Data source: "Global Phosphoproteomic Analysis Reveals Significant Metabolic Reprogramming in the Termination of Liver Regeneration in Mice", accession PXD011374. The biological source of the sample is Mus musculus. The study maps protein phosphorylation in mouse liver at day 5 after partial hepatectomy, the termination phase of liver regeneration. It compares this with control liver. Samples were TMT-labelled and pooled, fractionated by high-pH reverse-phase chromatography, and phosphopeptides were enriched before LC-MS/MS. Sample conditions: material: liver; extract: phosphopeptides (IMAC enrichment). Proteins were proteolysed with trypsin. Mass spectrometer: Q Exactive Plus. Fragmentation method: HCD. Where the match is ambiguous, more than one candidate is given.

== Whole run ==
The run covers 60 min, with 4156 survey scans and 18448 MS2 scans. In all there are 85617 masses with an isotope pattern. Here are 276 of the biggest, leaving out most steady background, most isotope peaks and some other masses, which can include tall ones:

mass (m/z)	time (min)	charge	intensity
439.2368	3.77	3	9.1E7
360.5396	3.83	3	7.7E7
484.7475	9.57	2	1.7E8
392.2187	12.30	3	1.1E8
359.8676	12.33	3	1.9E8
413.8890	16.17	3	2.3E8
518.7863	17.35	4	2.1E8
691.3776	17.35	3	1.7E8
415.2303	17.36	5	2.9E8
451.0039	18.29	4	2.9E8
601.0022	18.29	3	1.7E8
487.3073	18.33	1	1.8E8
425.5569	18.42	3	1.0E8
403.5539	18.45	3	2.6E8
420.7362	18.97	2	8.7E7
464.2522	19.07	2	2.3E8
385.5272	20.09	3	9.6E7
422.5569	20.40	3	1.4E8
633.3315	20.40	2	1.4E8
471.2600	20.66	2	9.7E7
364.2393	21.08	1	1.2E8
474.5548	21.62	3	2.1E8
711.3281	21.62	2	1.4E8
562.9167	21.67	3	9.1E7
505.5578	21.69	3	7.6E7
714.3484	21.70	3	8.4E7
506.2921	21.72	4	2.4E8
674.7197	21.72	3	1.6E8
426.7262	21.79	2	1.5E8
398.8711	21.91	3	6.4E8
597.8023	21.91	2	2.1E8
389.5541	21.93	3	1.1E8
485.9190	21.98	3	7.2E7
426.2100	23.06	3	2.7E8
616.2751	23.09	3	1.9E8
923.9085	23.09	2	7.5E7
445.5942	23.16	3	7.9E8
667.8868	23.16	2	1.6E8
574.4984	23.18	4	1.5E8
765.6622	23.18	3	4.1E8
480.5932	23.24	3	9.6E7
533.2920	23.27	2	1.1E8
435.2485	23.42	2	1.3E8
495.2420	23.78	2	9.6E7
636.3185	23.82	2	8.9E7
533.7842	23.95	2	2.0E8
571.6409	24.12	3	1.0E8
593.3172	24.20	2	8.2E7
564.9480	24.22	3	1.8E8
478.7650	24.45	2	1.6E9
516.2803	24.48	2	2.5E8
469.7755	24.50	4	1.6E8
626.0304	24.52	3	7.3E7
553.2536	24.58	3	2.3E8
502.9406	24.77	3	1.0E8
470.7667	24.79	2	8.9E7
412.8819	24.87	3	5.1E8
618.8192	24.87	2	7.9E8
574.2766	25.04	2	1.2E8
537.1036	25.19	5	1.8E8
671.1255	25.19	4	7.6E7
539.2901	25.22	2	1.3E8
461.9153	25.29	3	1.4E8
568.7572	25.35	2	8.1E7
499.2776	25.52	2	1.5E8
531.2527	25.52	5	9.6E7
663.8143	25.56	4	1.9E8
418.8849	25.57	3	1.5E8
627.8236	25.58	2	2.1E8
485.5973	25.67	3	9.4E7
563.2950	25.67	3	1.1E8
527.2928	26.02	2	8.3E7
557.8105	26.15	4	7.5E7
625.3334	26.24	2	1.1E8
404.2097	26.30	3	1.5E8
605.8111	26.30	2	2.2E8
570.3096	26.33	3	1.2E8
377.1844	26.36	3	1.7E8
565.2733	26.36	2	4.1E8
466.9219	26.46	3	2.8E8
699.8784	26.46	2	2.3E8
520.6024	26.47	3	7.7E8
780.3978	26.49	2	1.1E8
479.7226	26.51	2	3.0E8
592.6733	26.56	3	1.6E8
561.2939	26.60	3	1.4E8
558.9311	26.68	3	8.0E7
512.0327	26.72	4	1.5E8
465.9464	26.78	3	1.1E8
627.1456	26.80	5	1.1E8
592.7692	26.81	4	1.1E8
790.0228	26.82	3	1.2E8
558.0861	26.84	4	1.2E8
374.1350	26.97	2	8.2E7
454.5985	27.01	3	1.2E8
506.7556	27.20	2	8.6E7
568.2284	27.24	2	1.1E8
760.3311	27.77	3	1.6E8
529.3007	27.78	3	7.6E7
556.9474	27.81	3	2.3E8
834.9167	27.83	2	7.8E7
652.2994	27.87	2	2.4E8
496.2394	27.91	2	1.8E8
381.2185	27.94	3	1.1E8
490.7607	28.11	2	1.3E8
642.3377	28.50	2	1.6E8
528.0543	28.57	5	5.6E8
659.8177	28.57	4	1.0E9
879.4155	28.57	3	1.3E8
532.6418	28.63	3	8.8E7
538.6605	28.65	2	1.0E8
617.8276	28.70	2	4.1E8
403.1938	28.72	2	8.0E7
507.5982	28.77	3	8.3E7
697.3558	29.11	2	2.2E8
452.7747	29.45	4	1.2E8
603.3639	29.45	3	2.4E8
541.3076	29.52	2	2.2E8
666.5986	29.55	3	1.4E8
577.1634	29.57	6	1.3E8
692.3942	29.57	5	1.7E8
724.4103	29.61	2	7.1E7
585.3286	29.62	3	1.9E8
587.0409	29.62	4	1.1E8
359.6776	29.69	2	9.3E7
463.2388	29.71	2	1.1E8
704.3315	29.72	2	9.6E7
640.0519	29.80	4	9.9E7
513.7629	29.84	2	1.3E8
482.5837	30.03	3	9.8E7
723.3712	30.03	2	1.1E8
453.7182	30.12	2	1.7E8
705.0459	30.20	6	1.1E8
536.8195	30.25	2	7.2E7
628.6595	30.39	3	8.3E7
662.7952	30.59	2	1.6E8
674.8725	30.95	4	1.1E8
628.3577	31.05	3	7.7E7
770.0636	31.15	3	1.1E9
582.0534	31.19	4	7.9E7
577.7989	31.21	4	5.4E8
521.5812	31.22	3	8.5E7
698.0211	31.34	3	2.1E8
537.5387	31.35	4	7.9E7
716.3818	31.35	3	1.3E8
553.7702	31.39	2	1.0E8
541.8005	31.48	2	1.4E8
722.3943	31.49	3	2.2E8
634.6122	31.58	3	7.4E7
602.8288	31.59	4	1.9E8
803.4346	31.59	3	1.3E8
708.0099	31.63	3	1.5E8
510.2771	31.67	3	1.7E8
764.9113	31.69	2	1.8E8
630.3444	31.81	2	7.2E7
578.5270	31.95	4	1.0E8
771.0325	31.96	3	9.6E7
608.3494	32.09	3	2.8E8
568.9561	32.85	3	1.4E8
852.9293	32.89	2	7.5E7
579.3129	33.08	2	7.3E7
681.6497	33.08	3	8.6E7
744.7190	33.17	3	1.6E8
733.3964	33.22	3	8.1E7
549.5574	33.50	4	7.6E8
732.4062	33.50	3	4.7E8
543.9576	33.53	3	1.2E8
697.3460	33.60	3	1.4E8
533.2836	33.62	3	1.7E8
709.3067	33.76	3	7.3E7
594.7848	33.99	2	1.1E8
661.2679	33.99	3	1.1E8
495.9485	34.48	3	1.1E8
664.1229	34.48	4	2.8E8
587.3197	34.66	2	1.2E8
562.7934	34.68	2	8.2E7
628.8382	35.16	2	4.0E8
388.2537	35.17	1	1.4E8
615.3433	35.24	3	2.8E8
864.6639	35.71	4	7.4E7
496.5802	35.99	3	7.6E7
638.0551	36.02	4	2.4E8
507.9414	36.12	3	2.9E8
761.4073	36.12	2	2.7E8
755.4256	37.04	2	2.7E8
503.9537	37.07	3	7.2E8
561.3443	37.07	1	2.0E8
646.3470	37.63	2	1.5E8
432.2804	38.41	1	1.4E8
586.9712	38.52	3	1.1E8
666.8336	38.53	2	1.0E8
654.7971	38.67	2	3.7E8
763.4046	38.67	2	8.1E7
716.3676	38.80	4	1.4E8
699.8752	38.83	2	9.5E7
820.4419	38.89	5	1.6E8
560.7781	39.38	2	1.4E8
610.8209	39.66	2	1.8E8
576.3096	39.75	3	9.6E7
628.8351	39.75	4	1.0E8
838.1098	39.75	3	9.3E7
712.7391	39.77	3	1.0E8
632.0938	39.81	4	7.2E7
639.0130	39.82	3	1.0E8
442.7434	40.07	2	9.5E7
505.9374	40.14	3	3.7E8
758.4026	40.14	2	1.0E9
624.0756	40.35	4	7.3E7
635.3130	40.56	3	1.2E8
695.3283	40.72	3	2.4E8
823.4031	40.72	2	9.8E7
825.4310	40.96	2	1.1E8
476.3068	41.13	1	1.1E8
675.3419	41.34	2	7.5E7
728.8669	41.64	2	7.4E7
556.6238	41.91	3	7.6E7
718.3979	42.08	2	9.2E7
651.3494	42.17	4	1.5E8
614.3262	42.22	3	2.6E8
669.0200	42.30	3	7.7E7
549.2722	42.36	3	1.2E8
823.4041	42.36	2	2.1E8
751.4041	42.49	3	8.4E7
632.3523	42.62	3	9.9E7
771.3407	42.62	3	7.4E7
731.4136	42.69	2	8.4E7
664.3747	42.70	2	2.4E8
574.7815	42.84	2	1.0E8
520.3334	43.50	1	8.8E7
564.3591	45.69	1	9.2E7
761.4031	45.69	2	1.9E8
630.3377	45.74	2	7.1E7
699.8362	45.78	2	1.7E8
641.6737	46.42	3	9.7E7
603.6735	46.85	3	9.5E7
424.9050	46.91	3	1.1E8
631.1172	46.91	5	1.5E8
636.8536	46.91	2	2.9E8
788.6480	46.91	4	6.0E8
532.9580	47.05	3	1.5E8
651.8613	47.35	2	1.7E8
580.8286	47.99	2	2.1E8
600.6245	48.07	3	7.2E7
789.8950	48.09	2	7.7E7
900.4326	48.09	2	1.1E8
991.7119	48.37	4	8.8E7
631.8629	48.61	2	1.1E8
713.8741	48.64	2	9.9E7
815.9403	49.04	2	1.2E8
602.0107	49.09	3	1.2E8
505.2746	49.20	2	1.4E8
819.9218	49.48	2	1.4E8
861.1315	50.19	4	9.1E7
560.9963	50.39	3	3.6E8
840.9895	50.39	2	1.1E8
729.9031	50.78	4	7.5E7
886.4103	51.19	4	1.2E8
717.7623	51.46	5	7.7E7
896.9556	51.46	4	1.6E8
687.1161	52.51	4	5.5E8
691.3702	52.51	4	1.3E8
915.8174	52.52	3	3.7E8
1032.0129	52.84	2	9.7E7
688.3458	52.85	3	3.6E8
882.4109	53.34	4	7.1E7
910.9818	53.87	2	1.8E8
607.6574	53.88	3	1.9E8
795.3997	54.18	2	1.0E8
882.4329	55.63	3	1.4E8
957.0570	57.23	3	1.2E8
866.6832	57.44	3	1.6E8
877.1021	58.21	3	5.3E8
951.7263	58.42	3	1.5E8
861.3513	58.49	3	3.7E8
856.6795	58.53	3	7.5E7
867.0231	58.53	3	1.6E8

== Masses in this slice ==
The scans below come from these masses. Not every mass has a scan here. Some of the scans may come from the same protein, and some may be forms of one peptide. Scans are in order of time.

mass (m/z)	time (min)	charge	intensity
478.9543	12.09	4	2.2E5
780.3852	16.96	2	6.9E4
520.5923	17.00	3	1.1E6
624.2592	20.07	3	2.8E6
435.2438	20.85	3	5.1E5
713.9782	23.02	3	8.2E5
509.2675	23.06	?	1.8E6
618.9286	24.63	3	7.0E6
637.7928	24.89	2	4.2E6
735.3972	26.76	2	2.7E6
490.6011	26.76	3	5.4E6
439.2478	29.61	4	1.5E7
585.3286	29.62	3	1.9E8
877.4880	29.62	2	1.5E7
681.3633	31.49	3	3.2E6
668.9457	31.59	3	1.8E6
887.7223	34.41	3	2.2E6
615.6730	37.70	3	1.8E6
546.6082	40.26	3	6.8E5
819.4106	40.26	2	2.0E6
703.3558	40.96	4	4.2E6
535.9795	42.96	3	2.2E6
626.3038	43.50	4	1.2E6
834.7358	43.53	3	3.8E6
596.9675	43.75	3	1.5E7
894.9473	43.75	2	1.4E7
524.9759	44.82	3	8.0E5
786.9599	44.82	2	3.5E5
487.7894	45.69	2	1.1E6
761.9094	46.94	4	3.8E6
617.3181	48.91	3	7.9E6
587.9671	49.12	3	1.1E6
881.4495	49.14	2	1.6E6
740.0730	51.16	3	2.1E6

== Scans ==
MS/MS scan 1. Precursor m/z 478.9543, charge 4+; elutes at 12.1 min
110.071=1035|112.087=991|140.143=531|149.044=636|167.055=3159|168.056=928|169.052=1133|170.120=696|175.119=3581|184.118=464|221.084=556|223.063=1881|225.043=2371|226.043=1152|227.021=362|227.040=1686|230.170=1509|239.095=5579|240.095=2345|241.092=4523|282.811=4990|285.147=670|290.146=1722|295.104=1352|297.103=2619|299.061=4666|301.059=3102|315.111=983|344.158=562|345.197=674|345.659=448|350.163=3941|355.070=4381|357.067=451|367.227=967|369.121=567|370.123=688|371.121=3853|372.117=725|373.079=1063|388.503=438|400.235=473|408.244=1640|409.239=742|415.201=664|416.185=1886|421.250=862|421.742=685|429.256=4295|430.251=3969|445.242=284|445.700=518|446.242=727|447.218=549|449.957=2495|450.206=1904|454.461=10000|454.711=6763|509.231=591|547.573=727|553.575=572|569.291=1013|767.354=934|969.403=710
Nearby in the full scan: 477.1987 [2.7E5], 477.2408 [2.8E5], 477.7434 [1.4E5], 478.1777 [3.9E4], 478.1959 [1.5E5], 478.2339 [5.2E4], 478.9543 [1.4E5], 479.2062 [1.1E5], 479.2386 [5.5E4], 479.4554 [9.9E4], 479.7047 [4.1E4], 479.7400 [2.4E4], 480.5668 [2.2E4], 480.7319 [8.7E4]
Identified fragments: 175.119 = y1 | 290.146 = y2 | 345.659 = y5++ | 282.811 = y6+++ | 367.227 = b1 | 184.118 = b1++ | 569.291 = b3 | 285.147 = b3++ | 415.201 = y6-NH3++ | 767.354 = b5-H2O | 969.403 = b7-H3PO4 | 454.461 = parent-H3PO4++++ | 110.071 = H immonium | 112.087 = R-NH3 immonium | 230.170 = cleaved tag | 454.711 = parent-H3PO4++++ iso1
Interpretation: [TMT6plex]-HSDTDS[Phospho]DRREDDR (prob. 45%) or [TMT6plex]-HSDT[Phospho]DSDRREDDR (prob. 40%) or [TMT6plex]-HS[Phospho]DTDSDRREDDR (prob. 10%)
From: Translocation protein SEC62 (Sec62, Q8BU14)

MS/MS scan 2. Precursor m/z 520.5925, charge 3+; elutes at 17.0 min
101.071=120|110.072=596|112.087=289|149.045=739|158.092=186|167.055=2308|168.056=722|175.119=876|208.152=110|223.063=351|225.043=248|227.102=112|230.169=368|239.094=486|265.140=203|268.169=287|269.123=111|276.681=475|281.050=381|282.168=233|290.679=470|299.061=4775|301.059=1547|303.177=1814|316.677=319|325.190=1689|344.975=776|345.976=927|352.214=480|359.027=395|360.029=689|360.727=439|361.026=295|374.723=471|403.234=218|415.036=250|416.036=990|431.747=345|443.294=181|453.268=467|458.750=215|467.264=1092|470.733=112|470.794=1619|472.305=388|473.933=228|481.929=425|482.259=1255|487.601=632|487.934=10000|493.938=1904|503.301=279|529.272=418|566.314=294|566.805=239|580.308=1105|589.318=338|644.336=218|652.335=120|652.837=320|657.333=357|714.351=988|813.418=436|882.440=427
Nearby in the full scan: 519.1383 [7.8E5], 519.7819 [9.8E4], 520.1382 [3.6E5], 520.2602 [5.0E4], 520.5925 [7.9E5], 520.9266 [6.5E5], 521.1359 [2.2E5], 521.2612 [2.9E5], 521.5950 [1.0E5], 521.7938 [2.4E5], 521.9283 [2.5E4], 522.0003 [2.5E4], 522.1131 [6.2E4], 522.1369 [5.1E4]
Identified fragments: 175.119 = y1 | 303.177 = y2 | 529.272 = y4 | 265.140 = y4++ | 657.333 = y6 | 714.351 = y7 | 813.418 = y8 | 443.294 = b2 | 290.679 = b3++ | 158.092 = y1-NH3 | 882.440 = y9-H3PO4 | 282.168 = b3-NH3++ | 325.190 = b4-H3PO4++ | 374.723 = b5-H3PO4++ | 403.234 = b6-H3PO4++ | 431.747 = b7-H3PO4++ | 467.264 = b8-H3PO4++ | 580.308 = b10-H3PO4++ | 644.336 = b11-H3PO4++ | 487.934 = parent-H3PO4+++ | 227.102 = internal PE | 101.071 = Q immonium | 110.072 = H immonium | 112.087 = R-NH3 immonium | 230.169 = cleaved tag
Interpretation: [TMT6plex]-RGHS[Phospho]VGGAPEQR (prob. 99%)
From: Protein Atg16l2 (Atg16l2, Q6KAU8)

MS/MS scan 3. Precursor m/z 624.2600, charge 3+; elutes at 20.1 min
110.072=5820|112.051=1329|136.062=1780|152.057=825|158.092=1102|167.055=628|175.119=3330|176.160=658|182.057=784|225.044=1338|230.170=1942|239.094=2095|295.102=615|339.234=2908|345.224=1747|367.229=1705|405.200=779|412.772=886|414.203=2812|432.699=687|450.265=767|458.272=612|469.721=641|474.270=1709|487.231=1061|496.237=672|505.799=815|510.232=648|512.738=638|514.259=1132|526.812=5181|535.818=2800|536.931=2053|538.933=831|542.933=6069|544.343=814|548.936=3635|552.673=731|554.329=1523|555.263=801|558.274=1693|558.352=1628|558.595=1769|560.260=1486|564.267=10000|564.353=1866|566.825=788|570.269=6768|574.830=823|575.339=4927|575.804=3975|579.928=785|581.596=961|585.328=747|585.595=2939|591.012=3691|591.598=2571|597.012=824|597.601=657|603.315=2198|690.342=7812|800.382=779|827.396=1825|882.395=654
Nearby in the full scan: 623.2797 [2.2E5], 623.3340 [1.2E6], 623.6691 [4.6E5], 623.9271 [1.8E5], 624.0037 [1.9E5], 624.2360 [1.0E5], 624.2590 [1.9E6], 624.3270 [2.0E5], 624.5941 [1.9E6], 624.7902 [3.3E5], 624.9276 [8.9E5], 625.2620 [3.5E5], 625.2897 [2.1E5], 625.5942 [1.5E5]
Identified fragments: 175.119 = y1 | 345.224 = y3 | 474.270 = y4 | 603.315 = y5 | 690.342 = y6 | 827.396 = y7 | 414.203 = y7++ | 367.229 = b1 | 514.259 = b2 | 158.092 = y1-NH3 | 405.200 = y7-H2O++ | 469.721 = y8-H2O++ | 450.265 = b2-CH4SO | 339.234 = a1 | 591.598 = parent-H3PO4+++ | 110.072 = H immonium | 230.170 = cleaved tag
Interpretation: [TMT6plex]-HM[Oxidation]S[Phospho]SM[Oxidation]EHSEEGLR (prob. 70%) or [TMT6plex]-HM[Oxidation]SS[Phospho]M[Oxidation]EHSEEGLR (prob. 30%)
From: BCAS3 microtubule associated cell migration factor (Bcas3, Q8CCN5)

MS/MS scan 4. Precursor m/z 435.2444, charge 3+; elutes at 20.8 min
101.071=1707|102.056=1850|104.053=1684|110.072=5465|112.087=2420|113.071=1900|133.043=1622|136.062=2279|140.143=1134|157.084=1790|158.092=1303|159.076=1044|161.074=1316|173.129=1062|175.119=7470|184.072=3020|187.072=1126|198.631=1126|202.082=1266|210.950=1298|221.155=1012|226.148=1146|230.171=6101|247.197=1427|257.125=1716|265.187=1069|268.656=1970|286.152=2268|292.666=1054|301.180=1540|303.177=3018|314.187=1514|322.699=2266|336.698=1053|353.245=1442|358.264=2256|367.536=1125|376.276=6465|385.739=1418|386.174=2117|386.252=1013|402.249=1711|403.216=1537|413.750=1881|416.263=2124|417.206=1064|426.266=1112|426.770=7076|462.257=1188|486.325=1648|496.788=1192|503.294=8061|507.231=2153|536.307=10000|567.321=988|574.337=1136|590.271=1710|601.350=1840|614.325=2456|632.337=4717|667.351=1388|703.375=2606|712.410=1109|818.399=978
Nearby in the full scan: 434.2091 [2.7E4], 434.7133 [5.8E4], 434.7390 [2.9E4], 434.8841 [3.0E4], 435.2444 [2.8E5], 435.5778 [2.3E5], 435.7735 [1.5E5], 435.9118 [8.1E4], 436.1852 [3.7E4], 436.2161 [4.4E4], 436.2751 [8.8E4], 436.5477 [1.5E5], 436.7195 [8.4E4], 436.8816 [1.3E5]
Identified fragments: 175.119 = y1 | 303.177 = y2 | 416.263 = y3 | 503.294 = y4 | 632.337 = y5 | 703.375 = y6 | 818.399 = y7 | 486.325 = b2 | 601.350 = b3 | 301.180 = b3++ | 336.698 = b4++ | 158.092 = y1-NH3 | 286.152 = y2-NH3 | 614.325 = y5-H2O | 292.666 = b3-NH3++ | 101.071 = Q immonium | 102.056 = E immonium | 112.087 = R-NH3 immonium | 230.171 = cleaved tag
Interpretation: K[TMT6plex]QDAESLQR (prob. 80%) or [TMT6plex]-KQDAESLQR (prob. 15%)
From: Farnesyl pyrophosphate synthase (Fdps, Q920E5)

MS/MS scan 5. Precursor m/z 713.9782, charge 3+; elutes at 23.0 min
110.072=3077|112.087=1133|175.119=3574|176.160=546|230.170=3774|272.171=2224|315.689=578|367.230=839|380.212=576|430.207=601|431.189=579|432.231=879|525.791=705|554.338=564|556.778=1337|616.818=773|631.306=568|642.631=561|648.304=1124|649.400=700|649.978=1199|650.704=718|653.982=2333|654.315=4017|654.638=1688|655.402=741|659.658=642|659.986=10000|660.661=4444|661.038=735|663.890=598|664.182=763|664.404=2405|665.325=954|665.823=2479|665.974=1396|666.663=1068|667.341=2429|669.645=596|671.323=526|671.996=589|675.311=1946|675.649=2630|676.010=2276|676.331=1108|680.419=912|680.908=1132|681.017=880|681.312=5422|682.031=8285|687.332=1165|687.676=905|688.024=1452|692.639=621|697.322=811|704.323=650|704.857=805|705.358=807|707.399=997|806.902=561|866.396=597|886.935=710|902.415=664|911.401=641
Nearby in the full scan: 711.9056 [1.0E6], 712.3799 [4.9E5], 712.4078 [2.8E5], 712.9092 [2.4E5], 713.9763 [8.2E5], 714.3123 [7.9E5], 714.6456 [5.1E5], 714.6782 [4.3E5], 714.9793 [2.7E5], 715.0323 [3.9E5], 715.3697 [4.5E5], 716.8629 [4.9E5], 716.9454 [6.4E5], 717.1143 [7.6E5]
Identified fragments: 175.119 = y1 | 315.689 = y5++ | 380.212 = y6++ | 556.778 = y9++ | 367.230 = b1 | 681.312 = parent-H3PO4+++ | 110.072 = H immonium | 112.087 = R-NH3 immonium | 230.170 = cleaved tag
Interpretation: [TMT6plex]-HMS[Phospho]SM[Oxidation]EHSEEGLRER (prob. 40%) or [TMT6plex]-HMSS[Phospho]M[Oxidation]EHSEEGLRER (prob. 30%) or [TMT6plex]-HM[Oxidation]SS[Phospho]MEHSEEGLRER (prob. 15%)
From: BCAS3 microtubule associated cell migration factor (Bcas3, Q8CCN5)

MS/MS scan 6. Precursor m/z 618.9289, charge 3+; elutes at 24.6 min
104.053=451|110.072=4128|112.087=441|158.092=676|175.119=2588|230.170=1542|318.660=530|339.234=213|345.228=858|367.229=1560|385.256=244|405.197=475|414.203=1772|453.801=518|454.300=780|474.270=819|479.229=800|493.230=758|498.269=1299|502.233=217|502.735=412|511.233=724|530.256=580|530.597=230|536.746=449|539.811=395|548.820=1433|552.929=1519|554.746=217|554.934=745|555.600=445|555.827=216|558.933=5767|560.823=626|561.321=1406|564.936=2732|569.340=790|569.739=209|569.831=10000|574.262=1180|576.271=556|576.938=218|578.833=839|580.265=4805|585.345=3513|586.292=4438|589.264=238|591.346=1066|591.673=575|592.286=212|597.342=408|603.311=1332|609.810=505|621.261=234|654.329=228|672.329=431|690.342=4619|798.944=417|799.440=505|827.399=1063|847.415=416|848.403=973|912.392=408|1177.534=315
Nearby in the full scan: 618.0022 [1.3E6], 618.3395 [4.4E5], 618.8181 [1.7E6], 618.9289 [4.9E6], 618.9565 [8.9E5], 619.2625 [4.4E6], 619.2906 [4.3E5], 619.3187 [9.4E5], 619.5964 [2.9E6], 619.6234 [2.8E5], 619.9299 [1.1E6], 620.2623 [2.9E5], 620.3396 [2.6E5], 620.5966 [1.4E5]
Identified fragments: 175.119 = y1 | 345.228 = y3 | 474.270 = y4 | 603.311 = y5 | 690.342 = y6 | 827.399 = y7 | 414.203 = y7++ | 367.229 = b1 | 498.269 = b2 | 158.092 = y1-NH3 | 672.329 = y6-H2O | 405.197 = y7-H2O++ | 654.329 = b4-H3PO4 | 339.234 = a1 | 104.053 = M immonium | 110.072 = H immonium | 112.087 = R-NH3 immonium | 230.170 = cleaved tag
Interpretation: [TMT6plex]-HMS[Phospho]SM[Oxidation]EHSEEGLR (prob. 55%) or [TMT6plex]-HMSS[Phospho]M[Oxidation]EHSEEGLR (prob. 45%)
From: BCAS3 microtubule associated cell migration factor (Bcas3, Q8CCN5)

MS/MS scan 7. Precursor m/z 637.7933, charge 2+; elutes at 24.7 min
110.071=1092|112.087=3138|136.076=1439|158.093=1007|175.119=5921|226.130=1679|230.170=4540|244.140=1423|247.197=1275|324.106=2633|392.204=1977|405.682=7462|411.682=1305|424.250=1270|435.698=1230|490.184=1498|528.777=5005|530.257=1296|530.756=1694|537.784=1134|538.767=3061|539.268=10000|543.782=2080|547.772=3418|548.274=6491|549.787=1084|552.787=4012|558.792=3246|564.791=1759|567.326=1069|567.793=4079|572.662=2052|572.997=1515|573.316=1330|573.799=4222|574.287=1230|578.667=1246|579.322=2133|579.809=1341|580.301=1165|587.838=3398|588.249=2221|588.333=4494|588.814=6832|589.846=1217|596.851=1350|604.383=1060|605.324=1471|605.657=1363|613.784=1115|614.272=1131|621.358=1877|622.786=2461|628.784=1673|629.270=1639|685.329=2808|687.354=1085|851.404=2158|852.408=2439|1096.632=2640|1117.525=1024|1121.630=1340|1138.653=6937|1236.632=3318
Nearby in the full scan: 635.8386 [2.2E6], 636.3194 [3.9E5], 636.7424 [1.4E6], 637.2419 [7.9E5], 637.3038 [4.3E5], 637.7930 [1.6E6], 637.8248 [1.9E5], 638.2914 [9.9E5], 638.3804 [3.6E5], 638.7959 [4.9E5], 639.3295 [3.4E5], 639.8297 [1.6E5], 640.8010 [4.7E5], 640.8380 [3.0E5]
Identified fragments: no ion series assigned
Interpretation: no peptide assigned

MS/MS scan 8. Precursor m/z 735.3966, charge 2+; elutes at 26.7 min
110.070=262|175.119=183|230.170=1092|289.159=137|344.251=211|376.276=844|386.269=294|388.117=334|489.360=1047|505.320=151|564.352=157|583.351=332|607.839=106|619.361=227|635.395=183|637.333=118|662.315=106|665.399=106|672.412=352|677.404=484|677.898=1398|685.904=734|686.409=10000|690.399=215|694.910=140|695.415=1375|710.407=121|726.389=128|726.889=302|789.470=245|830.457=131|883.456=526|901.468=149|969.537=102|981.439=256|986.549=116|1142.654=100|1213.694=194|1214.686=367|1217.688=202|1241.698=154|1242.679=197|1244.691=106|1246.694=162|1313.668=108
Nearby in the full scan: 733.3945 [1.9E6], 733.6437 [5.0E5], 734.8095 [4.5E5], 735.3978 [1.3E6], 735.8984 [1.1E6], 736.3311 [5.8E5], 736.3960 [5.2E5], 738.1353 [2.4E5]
Identified fragments: 376.276 = y1 | 489.360 = y2 | 789.470 = y5 | 386.269 = b1 | 981.439 = b6 | 986.549 = y7-H3PO4 | 583.351 = b3-H3PO4 | 883.456 = b6-H3PO4 | 686.409 = parent-H3PO4++ | 726.389 = parent-H2O++ | 726.889 = parent-NH3++ | 230.170 = cleaved tag
Interpretation: [TMT6plex]-RQS[Phospho]NADIK[TMT6plex] (prob. 99%)
From: Dedicator of cytokinesis protein 11 (Dock11, A2AF47)

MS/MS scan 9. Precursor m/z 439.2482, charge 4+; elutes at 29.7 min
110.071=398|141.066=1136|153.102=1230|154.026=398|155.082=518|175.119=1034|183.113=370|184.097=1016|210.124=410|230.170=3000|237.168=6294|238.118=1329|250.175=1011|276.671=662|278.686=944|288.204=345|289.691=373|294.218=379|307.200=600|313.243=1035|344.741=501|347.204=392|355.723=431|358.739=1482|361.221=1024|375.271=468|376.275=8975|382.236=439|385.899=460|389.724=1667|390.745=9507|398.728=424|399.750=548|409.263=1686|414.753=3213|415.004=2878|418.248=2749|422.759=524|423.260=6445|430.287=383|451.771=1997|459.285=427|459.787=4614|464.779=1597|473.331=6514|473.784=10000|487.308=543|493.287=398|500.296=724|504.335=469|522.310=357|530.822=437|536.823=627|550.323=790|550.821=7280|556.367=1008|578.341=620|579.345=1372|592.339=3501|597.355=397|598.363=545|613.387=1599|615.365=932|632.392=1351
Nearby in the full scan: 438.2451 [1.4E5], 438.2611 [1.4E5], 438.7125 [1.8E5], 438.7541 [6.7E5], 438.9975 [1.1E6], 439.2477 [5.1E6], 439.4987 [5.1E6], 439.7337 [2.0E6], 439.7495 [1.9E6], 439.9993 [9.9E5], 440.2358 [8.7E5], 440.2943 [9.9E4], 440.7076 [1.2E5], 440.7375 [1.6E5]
Identified fragments: 376.275 = y1 | 473.331 = y2 | 237.168 = y2++ | 294.218 = b1++ | 358.739 = b2++ | 423.260 = b3++ | 473.784 = b4++ | 522.310 = b5++ | 550.821 = b6++ | 556.367 = y3-H3PO4 | 278.686 = y3-H3PO4++ | 613.387 = y4-H3PO4 | 307.200 = y4-H3PO4++ | 355.723 = y5-H3PO4++ | 464.779 = b4-H2O++ | 592.339 = b7-H3PO4++ | 414.753 = parent-H3PO4++++ | 155.082 = internal PG | 230.170 = cleaved tag | 415.004 = parent-H3PO4++++ iso1
Interpretation: [TMT6plex]-K[TMT6plex]EETPGT[Phospho]PK[TMT6plex] (prob. 99%)
From: Translocation protein SEC62 (Sec62, Q8BU14)

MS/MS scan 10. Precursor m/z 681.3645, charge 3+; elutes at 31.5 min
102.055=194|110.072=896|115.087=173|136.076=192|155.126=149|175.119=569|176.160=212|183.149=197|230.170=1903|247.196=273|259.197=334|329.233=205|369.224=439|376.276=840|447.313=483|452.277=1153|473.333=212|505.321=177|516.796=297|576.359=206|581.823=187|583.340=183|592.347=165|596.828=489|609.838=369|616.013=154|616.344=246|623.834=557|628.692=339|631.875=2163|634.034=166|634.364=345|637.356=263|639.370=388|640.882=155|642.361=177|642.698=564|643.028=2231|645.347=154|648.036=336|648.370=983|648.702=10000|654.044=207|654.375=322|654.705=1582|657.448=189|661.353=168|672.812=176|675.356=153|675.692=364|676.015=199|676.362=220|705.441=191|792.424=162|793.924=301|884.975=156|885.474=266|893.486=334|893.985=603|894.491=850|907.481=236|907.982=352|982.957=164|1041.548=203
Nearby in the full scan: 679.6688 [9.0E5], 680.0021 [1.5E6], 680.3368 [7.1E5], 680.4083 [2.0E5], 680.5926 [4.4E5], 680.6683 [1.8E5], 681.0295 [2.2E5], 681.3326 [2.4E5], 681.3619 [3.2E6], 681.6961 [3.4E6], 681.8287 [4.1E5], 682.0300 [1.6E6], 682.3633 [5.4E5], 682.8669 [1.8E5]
Identified fragments: 376.276 = y1 | 505.321 = y2 | 634.364 = y3 | 452.277 = y5++ | 516.796 = y6++ | 645.347 = y8++ | 329.233 = b1 | 616.344 = y3-H2O | 1041.548 = b7-H3PO4 | 648.702 = parent-H3PO4+++ | 675.356 = parent-H2O+++ | 675.692 = parent-NH3+++ | 102.055 = E immonium | 230.170 = cleaved tag
Interpretation: [TMT6plex]-VTRS[Phospho]QEELREEK[TMT6plex] (prob. 60%) or [TMT6plex]-VT[Phospho]RSQEELREEK[TMT6plex] (prob. 35%)
From: Afadin (Afdn, Q9QZQ1)

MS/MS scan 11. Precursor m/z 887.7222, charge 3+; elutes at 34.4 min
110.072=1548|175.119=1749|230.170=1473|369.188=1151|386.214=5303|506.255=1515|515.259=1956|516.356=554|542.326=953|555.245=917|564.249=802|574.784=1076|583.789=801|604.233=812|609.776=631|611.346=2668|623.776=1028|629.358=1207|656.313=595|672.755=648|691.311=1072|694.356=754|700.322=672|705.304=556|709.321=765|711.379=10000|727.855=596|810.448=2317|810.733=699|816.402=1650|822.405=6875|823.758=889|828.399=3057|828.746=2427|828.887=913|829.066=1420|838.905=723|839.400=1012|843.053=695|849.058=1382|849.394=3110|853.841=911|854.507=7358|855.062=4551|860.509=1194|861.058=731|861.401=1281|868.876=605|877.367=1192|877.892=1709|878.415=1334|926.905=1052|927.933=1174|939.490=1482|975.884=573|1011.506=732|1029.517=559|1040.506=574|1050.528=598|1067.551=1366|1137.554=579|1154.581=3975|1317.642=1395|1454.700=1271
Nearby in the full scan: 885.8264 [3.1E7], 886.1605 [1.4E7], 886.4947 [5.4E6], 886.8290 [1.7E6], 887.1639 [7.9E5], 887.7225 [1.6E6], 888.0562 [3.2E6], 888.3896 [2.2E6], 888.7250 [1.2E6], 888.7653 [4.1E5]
Identified fragments: 175.119 = y1 | 386.214 = y3 | 515.259 = y4 | 711.379 = y6 | 810.448 = y7 | 939.490 = y8 | 1067.551 = y9 | 1154.581 = y10 | 1317.642 = y11 | 1454.700 = y12 | 727.855 = y12++ | 604.233 = b8++ | 369.188 = y3-NH3 | 694.356 = y6-NH3 | 1050.528 = y9-NH3 | 1137.554 = y10-NH3 | 542.326 = b3-H3PO4 | 629.358 = b4-H3PO4 | 709.321 = b4-H2O | 555.245 = b8-H3PO4++ | 623.776 = b9-H3PO4++ | 705.304 = b10-H3PO4++ | 877.367 = b13-H3PO4++ | 926.905 = b14-H3PO4++ | 855.062 = parent-H3PO4+++ | 110.072 = H immonium | 230.170 = cleaved tag
Interpretation: [TMT6plex]-S[Phospho]RSSPS[Phospho]TDHYSQEVPVEPNR (prob. 20%) or [TMT6plex]-S[Phospho]RSS[Phospho]PSTDHYSQEVPVEPNR (prob. 20%) or [TMT6plex]-SRS[Phospho]S[Phospho]PSTDHYSQEVPVEPNR (prob. 20%) or [TMT6plex]-SRSS[Phospho]PS[Phospho]TDHYSQEVPVEPNR (prob. 15%)
From: Protein Shroom2 (Shroom2, A2ALU4), if the peptide is right

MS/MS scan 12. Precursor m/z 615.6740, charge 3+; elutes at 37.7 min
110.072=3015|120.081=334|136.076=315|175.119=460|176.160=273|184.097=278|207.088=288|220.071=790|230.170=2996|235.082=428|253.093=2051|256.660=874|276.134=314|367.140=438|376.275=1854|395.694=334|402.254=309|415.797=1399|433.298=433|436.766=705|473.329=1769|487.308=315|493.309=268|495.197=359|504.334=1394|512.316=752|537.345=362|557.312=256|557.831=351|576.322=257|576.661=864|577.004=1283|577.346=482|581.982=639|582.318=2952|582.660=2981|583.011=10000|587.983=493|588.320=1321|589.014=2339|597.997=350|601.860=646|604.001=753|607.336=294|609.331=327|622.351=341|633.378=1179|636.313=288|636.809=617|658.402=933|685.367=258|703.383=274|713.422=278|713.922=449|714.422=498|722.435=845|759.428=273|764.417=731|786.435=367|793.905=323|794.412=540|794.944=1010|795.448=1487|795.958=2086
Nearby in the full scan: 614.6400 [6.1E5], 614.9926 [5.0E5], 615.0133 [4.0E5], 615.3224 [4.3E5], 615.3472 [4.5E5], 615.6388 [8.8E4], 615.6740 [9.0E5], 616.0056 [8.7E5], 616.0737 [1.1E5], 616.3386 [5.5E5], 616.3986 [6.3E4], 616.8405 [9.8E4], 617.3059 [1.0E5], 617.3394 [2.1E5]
Identified fragments: 376.275 = y1 | 433.298 = y2 | 504.334 = y3 | 633.378 = y4 | 764.417 = y9++ | 402.254 = b3++ | 487.308 = y3-NH3 | 436.766 = b4-H3PO4++ | 493.309 = b5-H3PO4++ | 230.170 = cleaved tag
Interpretation: [TMT6plex]-SK[TMT6plex]ES[Phospho]LQEAGK[TMT6plex] picked at isotope +1 (prob. 85%)
From: Monocarboxylate transporter 1 (Slc16a1, P53986)

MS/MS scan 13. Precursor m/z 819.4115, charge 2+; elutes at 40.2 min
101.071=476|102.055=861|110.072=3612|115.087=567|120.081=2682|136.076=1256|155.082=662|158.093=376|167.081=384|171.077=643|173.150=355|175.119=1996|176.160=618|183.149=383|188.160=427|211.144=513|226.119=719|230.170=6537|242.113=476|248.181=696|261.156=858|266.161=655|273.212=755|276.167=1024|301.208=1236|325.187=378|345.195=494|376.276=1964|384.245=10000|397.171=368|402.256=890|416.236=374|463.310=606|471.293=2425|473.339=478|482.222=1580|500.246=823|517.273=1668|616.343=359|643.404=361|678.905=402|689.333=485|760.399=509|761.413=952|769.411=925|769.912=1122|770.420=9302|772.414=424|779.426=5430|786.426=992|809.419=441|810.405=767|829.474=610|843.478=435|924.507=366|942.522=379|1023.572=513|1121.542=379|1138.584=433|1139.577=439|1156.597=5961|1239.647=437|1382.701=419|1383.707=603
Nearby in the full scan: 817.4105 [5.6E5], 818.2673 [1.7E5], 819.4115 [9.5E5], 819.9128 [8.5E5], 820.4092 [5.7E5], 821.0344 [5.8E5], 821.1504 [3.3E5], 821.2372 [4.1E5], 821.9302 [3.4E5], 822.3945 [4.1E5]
Identified fragments: 175.119 = y1 | 517.273 = y5 | 616.343 = y6 | 1156.597 = y11 | 301.208 = b1 | 482.222 = b2 | 1121.542 = b8 | 158.093 = y1-NH3 | 500.246 = y5-NH3 | 1138.584 = y11-H2O | 1139.577 = y11-NH3 | 384.245 = b2-H3PO4 | 924.507 = b7-H3PO4 | 1023.572 = b8-H3PO4 | 273.212 = a1 | 770.420 = parent-H3PO4++ | 810.405 = parent-H2O++ | 102.055 = E immonium | 230.170 = cleaved tag
Interpretation: [TMT6plex]-AT[Phospho]PSENLVPSSAR (prob. 99%)
From: Cleavage and polyadenylation specificity factor subunit 7 (Cpsf7, Q8BTV2)

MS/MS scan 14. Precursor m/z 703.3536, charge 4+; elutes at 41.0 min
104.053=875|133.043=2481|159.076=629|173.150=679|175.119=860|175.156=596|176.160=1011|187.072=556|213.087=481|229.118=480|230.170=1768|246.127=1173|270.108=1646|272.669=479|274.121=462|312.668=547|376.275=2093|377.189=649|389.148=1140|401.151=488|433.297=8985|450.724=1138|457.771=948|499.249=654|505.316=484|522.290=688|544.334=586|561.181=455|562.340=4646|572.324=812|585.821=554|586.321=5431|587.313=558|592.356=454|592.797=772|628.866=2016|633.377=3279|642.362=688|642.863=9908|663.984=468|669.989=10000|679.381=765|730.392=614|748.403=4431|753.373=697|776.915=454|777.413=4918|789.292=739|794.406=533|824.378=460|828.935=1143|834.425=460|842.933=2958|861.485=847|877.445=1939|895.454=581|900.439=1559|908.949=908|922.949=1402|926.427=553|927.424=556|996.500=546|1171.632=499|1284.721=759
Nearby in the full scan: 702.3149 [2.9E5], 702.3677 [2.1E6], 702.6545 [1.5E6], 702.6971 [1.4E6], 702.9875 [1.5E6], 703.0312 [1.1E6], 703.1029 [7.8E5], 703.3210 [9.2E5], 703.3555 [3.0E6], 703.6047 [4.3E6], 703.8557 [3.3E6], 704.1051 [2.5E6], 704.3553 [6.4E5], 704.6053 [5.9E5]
Identified fragments: 175.119 = y1 | 877.445 = b13++ | 572.324 = y5-H3PO4 | 133.043 = C(cam) immonium | 230.170 = cleaved tag
Interpretation: [TMT6plex]-AHSAC[Carbamidomethyl]SWEIVRVQLSWARS[Phospho]TR picked at isotope +1 (prob. 25%) or [TMT6plex]-ADTAWNAVLLRY[Phospho]FNPIGAHASGR picked at isotope +1 (prob. 10%) or [TMT6plex]-ADTAWNAVLLRY[Phospho]FN[Deamidated]PIGAHASGR (prob. 5%)

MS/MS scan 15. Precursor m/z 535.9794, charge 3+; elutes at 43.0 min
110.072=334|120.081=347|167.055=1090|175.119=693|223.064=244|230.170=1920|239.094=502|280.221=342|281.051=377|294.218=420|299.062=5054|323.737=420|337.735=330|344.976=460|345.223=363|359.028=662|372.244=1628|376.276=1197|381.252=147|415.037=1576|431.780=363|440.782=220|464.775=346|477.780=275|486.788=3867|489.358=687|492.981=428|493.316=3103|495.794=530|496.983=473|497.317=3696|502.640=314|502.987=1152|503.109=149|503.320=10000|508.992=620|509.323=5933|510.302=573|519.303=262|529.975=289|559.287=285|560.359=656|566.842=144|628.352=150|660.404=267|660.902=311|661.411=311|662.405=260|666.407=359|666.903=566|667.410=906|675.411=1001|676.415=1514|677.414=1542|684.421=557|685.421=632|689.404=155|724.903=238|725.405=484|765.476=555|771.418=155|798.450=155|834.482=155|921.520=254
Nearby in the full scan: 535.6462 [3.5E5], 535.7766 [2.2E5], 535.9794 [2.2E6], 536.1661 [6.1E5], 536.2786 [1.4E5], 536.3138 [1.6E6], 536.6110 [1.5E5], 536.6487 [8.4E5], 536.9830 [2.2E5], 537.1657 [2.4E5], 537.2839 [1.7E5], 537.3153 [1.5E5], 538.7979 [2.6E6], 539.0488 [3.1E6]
Identified fragments: 376.276 = y1 | 489.358 = y2 | 765.476 = y4 | 294.218 = b1++ | 337.735 = b2++ | 559.287 = b5++ | 834.482 = y5-H3PO4 | 921.520 = y6-H3PO4 | 372.244 = b3-H3PO4++ | 510.302 = b5-H3PO4++ | 566.842 = b6-H3PO4++ | 503.320 = parent-H3PO4+++ | 529.975 = parent-H2O+++ | 120.081 = F immonium | 230.170 = cleaved tag
Interpretation: [TMT6plex]-K[TMT6plex]SS[Phospho]FEIK[TMT6plex] (prob. 95%)
From: Transducin-like enhancer of split 1 (Tle1, Q5SQA7)

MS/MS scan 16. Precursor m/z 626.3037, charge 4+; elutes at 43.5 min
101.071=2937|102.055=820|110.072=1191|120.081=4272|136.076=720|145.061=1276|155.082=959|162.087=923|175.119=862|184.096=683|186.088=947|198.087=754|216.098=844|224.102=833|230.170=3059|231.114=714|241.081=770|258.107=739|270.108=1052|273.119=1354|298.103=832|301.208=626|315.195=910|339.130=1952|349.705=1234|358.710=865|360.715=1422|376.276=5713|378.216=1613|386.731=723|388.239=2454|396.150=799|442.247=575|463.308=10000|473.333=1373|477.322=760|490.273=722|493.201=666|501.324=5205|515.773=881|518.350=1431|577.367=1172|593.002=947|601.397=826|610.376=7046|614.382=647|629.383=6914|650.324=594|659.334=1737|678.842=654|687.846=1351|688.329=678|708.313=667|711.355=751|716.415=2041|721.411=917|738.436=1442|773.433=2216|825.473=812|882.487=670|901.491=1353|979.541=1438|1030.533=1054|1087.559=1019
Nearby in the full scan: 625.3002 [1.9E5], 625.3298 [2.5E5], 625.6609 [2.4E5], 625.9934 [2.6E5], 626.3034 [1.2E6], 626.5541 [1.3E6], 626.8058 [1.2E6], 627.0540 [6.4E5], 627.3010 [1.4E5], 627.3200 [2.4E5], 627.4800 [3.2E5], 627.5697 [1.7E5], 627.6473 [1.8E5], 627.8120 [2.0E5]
Identified fragments: 376.276 = y1 | 463.308 = y2 | 610.376 = y3 | 738.436 = y4 | 825.473 = y5 | 882.487 = y6 | 979.541 = y7 | 490.273 = y7++ | 301.208 = b1 | 388.239 = b2 | 501.324 = b3 | 629.383 = b4 | 716.415 = b5 | 773.433 = b6 | 901.491 = b7 | 1030.533 = b8 | 1087.559 = b9 | 721.411 = y4-NH3 | 360.715 = y4-H2O++ | 659.334 = y11-H3PO4++ | 687.846 = y12-H3PO4++ | 473.333 = a3 | 145.061 = internal SG | 155.082 = internal GP | 186.088 = internal GQ | 198.087 = internal QS-H2O | 216.098 = internal QS | 258.107 = internal QE | 270.108 = internal PGD | 273.119 = internal QSG | 101.071 = Q immonium | 102.055 = E immonium | 120.081 = F immonium | 230.170 = cleaved tag
Interpretation: [TMT6plex]-ASLQSGQEGPGDS[Phospho]PGSQFSK[TMT6plex] (prob. 99%)
From: Forkhead box protein O1 (Foxo1, Q9R1E0)

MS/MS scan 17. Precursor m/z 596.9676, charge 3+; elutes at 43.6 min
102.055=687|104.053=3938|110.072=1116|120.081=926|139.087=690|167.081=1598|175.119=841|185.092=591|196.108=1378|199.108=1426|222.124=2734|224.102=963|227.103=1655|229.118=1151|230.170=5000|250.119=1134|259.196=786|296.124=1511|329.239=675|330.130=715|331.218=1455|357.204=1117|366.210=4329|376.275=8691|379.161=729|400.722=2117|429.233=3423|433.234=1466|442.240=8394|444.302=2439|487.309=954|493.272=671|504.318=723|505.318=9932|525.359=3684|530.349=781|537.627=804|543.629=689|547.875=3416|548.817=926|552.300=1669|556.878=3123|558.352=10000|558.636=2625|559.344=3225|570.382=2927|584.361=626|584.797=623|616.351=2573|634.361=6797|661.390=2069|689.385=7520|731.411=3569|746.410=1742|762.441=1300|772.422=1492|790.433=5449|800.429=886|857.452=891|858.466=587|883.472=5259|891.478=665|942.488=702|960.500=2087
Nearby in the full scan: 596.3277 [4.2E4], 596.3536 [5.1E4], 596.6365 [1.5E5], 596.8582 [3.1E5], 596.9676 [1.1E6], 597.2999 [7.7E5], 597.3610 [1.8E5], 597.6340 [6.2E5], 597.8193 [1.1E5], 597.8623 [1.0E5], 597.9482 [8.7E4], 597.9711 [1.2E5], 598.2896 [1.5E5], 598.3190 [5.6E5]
Identified fragments: 376.275 = y1 | 505.318 = y2 | 634.361 = y3 | 731.411 = y4 | 366.210 = y4++ | 331.218 = b1 | 444.302 = b2 | 689.385 = b4 | 790.433 = b5 | 891.478 = b6 | 487.309 = y2-H2O | 616.351 = y3-H2O | 357.204 = y4-H2O++ | 800.429 = y5-H3PO4 | 400.722 = y5-H3PO4++ | 772.422 = b5-H2O | 960.500 = b7-H3PO4 | 530.349 = a3 | 661.390 = a4 | 762.441 = a5 | 199.108 = internal PE-CO | 227.103 = internal PE | 102.055 = E immonium | 104.053 = M immonium | 230.170 = cleaved tag
Interpretation: [TMT6plex]-TLNMTTS[Phospho]PEEK[TMT6plex] (prob. 99%)
From: GMP synthase [glutamine-hydrolyzing] (Gmps, Q3THK7)

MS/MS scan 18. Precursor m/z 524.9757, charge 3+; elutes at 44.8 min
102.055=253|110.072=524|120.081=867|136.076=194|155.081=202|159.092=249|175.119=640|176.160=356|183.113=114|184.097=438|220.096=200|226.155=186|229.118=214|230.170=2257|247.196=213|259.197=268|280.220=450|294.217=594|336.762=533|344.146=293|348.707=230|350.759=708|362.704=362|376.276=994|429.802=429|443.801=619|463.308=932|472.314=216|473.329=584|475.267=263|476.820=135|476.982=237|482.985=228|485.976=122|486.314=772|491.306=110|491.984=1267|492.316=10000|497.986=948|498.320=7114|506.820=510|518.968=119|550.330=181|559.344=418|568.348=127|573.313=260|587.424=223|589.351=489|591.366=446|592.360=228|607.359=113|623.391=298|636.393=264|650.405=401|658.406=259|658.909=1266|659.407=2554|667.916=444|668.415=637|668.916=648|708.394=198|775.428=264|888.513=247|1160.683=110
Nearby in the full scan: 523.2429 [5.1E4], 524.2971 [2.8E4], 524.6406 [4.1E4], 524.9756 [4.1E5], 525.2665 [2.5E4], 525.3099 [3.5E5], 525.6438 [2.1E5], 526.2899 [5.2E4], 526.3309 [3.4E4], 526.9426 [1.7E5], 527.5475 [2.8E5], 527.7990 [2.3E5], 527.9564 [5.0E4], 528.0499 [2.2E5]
Identified fragments: 376.276 = y1 | 463.308 = y2 | 587.424 = b1 | 294.217 = b1++ | 350.759 = b2++ | 443.801 = b3++ | 472.314 = b4++ | 589.351 = y4-H3PO4 | 775.428 = y5-H3PO4 | 888.513 = y6-H3PO4 | 506.820 = b5-H3PO4++ | 550.330 = b6-H3PO4++ | 492.316 = parent-H3PO4+++ | 518.968 = parent-H2O+++ | 159.092 = W immonium | 230.170 = cleaved tag
Interpretation: [TMT6plex]-K[TMT6plex]LWGS[Phospho]SK[TMT6plex] (prob. 98%)
From: Neurobeachin like 1 (Nbeal1, E9PYP2)

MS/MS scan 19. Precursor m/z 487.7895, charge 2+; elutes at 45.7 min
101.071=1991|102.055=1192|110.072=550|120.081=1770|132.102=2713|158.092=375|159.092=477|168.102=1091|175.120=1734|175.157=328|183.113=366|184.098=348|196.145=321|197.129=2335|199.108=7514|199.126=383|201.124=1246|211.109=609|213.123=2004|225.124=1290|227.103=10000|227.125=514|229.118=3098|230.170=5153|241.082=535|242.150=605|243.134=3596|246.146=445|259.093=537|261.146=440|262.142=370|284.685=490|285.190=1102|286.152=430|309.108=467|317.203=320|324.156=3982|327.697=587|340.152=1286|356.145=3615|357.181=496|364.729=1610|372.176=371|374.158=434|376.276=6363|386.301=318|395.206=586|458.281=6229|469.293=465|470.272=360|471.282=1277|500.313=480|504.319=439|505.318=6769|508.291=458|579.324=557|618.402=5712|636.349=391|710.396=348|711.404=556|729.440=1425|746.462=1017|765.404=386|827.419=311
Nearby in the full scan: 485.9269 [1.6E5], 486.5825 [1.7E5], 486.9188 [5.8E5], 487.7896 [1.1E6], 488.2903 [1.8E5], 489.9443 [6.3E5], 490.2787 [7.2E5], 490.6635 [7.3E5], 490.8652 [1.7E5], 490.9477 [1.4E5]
Identified fragments: 376.276 = y1 | 505.318 = y2 | 618.402 = y3 | 199.108 = b2 | 102.055 = E immonium | 230.170 = cleaved tag
Interpretation: [Acetyl]-GVSALEK[TMT6plex] (prob. 40%)
From: S-phase kinase-associated protein 2 (Skp2, Q9Z0Z3), if the peptide is right

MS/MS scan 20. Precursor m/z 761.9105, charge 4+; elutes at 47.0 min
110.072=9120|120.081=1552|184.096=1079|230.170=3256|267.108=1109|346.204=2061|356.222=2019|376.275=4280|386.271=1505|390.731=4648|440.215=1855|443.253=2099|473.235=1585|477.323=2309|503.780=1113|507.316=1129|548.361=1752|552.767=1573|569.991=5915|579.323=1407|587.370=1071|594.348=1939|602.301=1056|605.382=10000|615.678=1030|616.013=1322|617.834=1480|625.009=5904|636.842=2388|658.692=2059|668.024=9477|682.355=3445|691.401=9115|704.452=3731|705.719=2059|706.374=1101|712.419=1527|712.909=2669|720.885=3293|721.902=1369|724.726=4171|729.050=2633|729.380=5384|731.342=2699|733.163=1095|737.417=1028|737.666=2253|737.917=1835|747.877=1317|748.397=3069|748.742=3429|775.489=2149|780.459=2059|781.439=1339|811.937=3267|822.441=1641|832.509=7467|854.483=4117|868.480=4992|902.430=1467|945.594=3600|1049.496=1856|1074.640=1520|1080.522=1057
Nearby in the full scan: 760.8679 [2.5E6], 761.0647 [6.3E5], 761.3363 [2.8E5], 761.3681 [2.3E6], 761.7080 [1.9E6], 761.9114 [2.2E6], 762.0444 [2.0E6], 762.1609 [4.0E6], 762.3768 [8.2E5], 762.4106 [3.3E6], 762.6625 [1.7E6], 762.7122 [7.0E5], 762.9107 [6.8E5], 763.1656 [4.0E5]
Identified fragments: 376.275 = y1 | 477.323 = y2 | 548.361 = y3 | 605.382 = y4 | 704.452 = y5 | 775.489 = y6 | 832.509 = y7 | 945.594 = y8 | 1074.640 = y9 | 443.253 = b6++ | 636.842 = b10++ | 720.885 = b12++ | 587.370 = y4-H2O | 868.480 = b6-NH3 | 811.937 = b14-H3PO4++ | 737.417 = parent-H3PO4++++ | 110.072 = H immonium | 230.170 = cleaved tag | 737.666 = parent-H3PO4++++ iso1 | 737.917 = parent-H3PO4++++ iso2
Interpretation: [TMT6plex]-SVRPTDSNVSPAIS[Phospho]IHEIGAVGATK[TMT6plex] (prob. 95%)
From: Phosphorylase b kinase regulatory subunit alpha, skeletal muscle isoform (Phka1, P18826)

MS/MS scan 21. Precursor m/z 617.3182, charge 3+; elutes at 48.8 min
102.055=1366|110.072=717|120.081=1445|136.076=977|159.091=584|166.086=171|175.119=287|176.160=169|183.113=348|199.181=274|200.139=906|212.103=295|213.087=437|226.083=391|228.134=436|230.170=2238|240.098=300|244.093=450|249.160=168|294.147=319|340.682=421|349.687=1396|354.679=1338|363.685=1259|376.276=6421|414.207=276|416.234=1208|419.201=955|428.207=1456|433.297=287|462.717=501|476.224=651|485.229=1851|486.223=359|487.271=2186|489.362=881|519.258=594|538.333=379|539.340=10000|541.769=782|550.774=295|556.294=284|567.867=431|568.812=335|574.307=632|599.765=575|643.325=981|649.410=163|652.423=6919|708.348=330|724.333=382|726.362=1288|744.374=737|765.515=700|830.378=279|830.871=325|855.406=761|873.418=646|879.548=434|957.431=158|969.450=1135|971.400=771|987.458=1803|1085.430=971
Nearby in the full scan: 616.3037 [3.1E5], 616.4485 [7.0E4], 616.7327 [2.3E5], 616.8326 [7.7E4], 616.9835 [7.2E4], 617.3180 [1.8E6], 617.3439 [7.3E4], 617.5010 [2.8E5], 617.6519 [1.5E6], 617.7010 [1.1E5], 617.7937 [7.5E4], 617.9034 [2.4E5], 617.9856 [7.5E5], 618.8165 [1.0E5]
Identified fragments: 376.276 = y1 | 539.340 = y2 | 652.423 = y3 | 765.515 = y4 | 879.548 = y5 | 416.234 = b2 | 487.271 = b3 | 574.307 = b4 | 971.400 = b7 | 1085.430 = b8 | 556.294 = b4-H2O | 643.325 = b5-H3PO4 | 744.374 = b6-H3PO4 | 873.418 = b7-H3PO4 | 987.458 = b8-H3PO4 | 200.139 = internal NI-CO | 226.083 = internal EN-H2O | 228.134 = internal NI | 244.093 = internal EN | 102.055 = E immonium | 136.076 = Y immonium | 230.170 = cleaved tag
Interpretation: [TMT6plex]-ADASS[Phospho]TENILYK[TMT6plex] (prob. 80%) or [TMT6plex]-ADASST[Phospho]ENILYK[TMT6plex] (prob. 15%) or [TMT6plex]-ADAS[Phospho]STENILYK[TMT6plex] (prob. 5%)
From: Protein Shroom2 (Shroom2, A2ALU4)

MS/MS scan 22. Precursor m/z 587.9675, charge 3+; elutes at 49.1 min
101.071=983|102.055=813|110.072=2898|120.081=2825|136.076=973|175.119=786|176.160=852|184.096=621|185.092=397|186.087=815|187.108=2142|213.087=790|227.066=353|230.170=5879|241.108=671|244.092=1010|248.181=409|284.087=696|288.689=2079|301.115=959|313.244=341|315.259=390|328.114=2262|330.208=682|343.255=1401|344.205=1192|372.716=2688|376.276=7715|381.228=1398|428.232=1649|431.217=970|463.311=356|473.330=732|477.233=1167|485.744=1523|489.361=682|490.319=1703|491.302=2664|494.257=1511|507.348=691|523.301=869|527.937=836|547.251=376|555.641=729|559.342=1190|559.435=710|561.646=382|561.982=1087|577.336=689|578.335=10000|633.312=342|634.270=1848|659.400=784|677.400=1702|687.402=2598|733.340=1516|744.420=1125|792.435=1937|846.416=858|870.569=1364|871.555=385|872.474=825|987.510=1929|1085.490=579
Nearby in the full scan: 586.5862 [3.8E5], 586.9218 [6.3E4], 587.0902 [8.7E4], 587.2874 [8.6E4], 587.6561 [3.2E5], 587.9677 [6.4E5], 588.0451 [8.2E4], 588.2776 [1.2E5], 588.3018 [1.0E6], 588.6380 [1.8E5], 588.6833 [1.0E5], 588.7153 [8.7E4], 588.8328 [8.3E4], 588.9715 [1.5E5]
Identified fragments: 376.276 = y1 | 491.302 = y2 | 578.335 = y3 | 677.400 = y4 | 792.435 = y5 | 343.255 = b1 | 490.319 = b2 | 1085.490 = b7 | 659.400 = y4-H2O | 559.342 = b3-H3PO4 | 687.402 = b4-H3PO4 | 744.420 = b5-H3PO4 | 872.474 = b6-H3PO4 | 987.510 = b7-H3PO4 | 315.259 = a1 | 186.087 = internal QG | 187.108 = internal VS | 244.092 = internal QD | 301.115 = internal GQD | 101.071 = Q immonium | 120.081 = F immonium | 230.170 = cleaved tag
Interpretation: [TMT6plex]-LFS[Phospho]QGQDVSDK[TMT6plex] (prob. 99%)
From: Afadin (Afdn, Q9QZQ1)

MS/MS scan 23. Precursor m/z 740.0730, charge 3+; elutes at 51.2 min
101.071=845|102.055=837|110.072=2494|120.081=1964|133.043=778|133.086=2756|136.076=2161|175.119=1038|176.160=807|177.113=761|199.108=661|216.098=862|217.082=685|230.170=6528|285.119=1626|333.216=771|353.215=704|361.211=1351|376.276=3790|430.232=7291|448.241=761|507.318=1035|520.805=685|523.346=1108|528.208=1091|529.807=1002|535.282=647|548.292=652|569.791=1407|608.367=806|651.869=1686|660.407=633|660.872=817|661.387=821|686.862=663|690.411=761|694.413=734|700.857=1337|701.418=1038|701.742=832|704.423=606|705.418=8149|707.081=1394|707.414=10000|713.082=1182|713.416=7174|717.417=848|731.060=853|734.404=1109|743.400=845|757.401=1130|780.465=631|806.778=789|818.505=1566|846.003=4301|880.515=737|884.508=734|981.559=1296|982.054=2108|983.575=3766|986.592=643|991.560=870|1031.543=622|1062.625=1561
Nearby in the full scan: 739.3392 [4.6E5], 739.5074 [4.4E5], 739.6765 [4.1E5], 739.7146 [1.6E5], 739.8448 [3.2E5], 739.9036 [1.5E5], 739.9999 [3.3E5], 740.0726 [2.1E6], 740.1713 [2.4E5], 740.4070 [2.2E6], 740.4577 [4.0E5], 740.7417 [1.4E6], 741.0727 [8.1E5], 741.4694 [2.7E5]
Identified fragments: 376.276 = y1 | 507.318 = y2 | 608.367 = y3 | 705.418 = y4 | 353.215 = y4++ | 818.505 = y5 | 1062.625 = y7 | 846.003 = y11++ | 361.211 = b1 | 528.208 = b2 | 535.282 = b5++ | 700.857 = b8++ | 757.401 = b9++ | 880.515 = y12-H3PO4++ | 430.232 = b2-H3PO4 | 529.807 = b6-H3PO4++ | 569.791 = b6-H2O++ | 651.869 = b8-H3PO4++ | 333.216 = a1 | 707.414 = parent-H3PO4+++ | 734.404 = parent-NH3+++ | 199.108 = internal PT | 120.081 = F immonium | 230.170 = cleaved tag
Interpretation: [TMT6plex]-MS[Phospho]PSK[TMT6plex]SPFLPTMK[TMT6plex] (prob. 98%)
From: AT-rich interactive domain-containing protein 1B (Arid1b, E9Q4N7)

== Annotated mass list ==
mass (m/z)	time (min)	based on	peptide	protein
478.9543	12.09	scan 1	[TMT6plex]-HSDTDS[Phospho]DRREDDR (site uncertain)	Sec62
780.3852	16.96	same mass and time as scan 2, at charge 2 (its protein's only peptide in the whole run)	[TMT6plex]-RGHS[Phospho]VGGAPEQR	Atg16l2 (rests on one peptide)
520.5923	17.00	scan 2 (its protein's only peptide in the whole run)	[TMT6plex]-RGHS[Phospho]VGGAPEQR	Atg16l2 (rests on one peptide)
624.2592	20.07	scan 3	[TMT6plex]-HM[Oxidation]S[Phospho]SM[Oxidation]EHSEEGLR (site uncertain)	Bcas3
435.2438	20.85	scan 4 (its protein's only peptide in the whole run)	K[TMT6plex]QDAESLQR (site uncertain)	Fdps (rests on one peptide)
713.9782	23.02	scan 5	[TMT6plex]-HMS[Phospho]SM[Oxidation]EHSEEGLRER (site uncertain)	Bcas3
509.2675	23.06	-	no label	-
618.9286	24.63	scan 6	[TMT6plex]-HMS[Phospho]SM[Oxidation]EHSEEGLR (site uncertain)	Bcas3
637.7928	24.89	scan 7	no label	-
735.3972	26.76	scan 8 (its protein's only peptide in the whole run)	[TMT6plex]-RQS[Phospho]NADIK[TMT6plex]	Dock11 (rests on one peptide)
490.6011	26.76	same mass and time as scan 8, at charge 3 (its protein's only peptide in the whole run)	[TMT6plex]-RQS[Phospho]NADIK[TMT6plex]	Dock11 (rests on one peptide)
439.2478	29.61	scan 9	[TMT6plex]-K[TMT6plex]EETPGT[Phospho]PK[TMT6plex]	Sec62
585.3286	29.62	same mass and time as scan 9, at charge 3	[TMT6plex]-K[TMT6plex]EETPGT[Phospho]PK[TMT6plex]	Sec62
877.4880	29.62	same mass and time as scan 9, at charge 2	[TMT6plex]-K[TMT6plex]EETPGT[Phospho]PK[TMT6plex]	Sec62
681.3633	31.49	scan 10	[TMT6plex]-VTRS[Phospho]QEELREEK[TMT6plex] (site uncertain)	Afdn
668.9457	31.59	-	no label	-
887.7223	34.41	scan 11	[TMT6plex]-S[Phospho]RSSPS[Phospho]TDHYSQEVPVEPNR (only a guess)	Shroom2, if the peptide is right
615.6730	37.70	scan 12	[TMT6plex]-SK[TMT6plex]ES[Phospho]LQEAGK[TMT6plex] picked at isotope +1	Slc16a1
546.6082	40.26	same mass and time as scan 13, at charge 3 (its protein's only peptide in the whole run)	[TMT6plex]-AT[Phospho]PSENLVPSSAR	Cpsf7 (rests on one peptide)
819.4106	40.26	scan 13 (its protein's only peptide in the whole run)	[TMT6plex]-AT[Phospho]PSENLVPSSAR	Cpsf7 (rests on one peptide)
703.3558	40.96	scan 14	[TMT6plex]-AHSAC[Carbamidomethyl]SWEIVRVQLSWARS[Phospho]TR picked at isotope +1 (only a guess)	-
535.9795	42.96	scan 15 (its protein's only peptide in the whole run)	[TMT6plex]-K[TMT6plex]SS[Phospho]FEIK[TMT6plex]	Tle1 (rests on one peptide)
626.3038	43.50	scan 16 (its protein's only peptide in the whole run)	[TMT6plex]-ASLQSGQEGPGDS[Phospho]PGSQFSK[TMT6plex]	Foxo1 (rests on one peptide)
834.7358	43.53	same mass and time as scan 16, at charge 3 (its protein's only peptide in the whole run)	[TMT6plex]-ASLQSGQEGPGDS[Phospho]PGSQFSK[TMT6plex]	Foxo1 (rests on one peptide)
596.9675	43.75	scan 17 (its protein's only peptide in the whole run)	[TMT6plex]-TLNMTTS[Phospho]PEEK[TMT6plex]	Gmps (rests on one peptide)
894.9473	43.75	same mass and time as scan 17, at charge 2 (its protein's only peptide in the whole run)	[TMT6plex]-TLNMTTS[Phospho]PEEK[TMT6plex]	Gmps (rests on one peptide)
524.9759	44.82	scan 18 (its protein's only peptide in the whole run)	[TMT6plex]-K[TMT6plex]LWGS[Phospho]SK[TMT6plex]	Nbeal1 (rests on one peptide)
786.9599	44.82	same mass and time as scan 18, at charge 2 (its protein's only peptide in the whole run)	[TMT6plex]-K[TMT6plex]LWGS[Phospho]SK[TMT6plex]	Nbeal1 (rests on one peptide)
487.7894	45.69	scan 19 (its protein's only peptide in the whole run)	[Acetyl]-GVSALEK[TMT6plex] (only a guess)	Skp2, if the peptide is right (rests on one peptide)
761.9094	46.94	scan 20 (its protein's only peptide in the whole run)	[TMT6plex]-SVRPTDSNVSPAIS[Phospho]IHEIGAVGATK[TMT6plex]	Phka1 (rests on one peptide)
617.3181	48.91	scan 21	[TMT6plex]-ADASS[Phospho]TENILYK[TMT6plex] (site uncertain)	Shroom2
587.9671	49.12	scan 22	[TMT6plex]-LFS[Phospho]QGQDVSDK[TMT6plex]	Afdn
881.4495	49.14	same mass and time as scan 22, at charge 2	[TMT6plex]-LFS[Phospho]QGQDVSDK[TMT6plex]	Afdn
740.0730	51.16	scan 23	[TMT6plex]-MS[Phospho]PSK[TMT6plex]SPFLPTMK[TMT6plex]	Arid1b

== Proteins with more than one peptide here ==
- Scans 1 and 9: 2 peptides of Translocation protein SEC62 (Sec62, Q8BU14). These scans cover residues 152-160 and 340-352 of its 398 residues.
- Scans 3, 5 and 6: 2 peptides of BCAS3 microtubule associated cell migration factor (Bcas3, Q8CCN5). These scans cover residues 847-861 of its 928 residues.
- Scans 10 and 22: 2 peptides of Afadin (Afdn, Q9QZQ1). These scans cover residues 1272-1283 and 1793-1803 of its 1820 residues.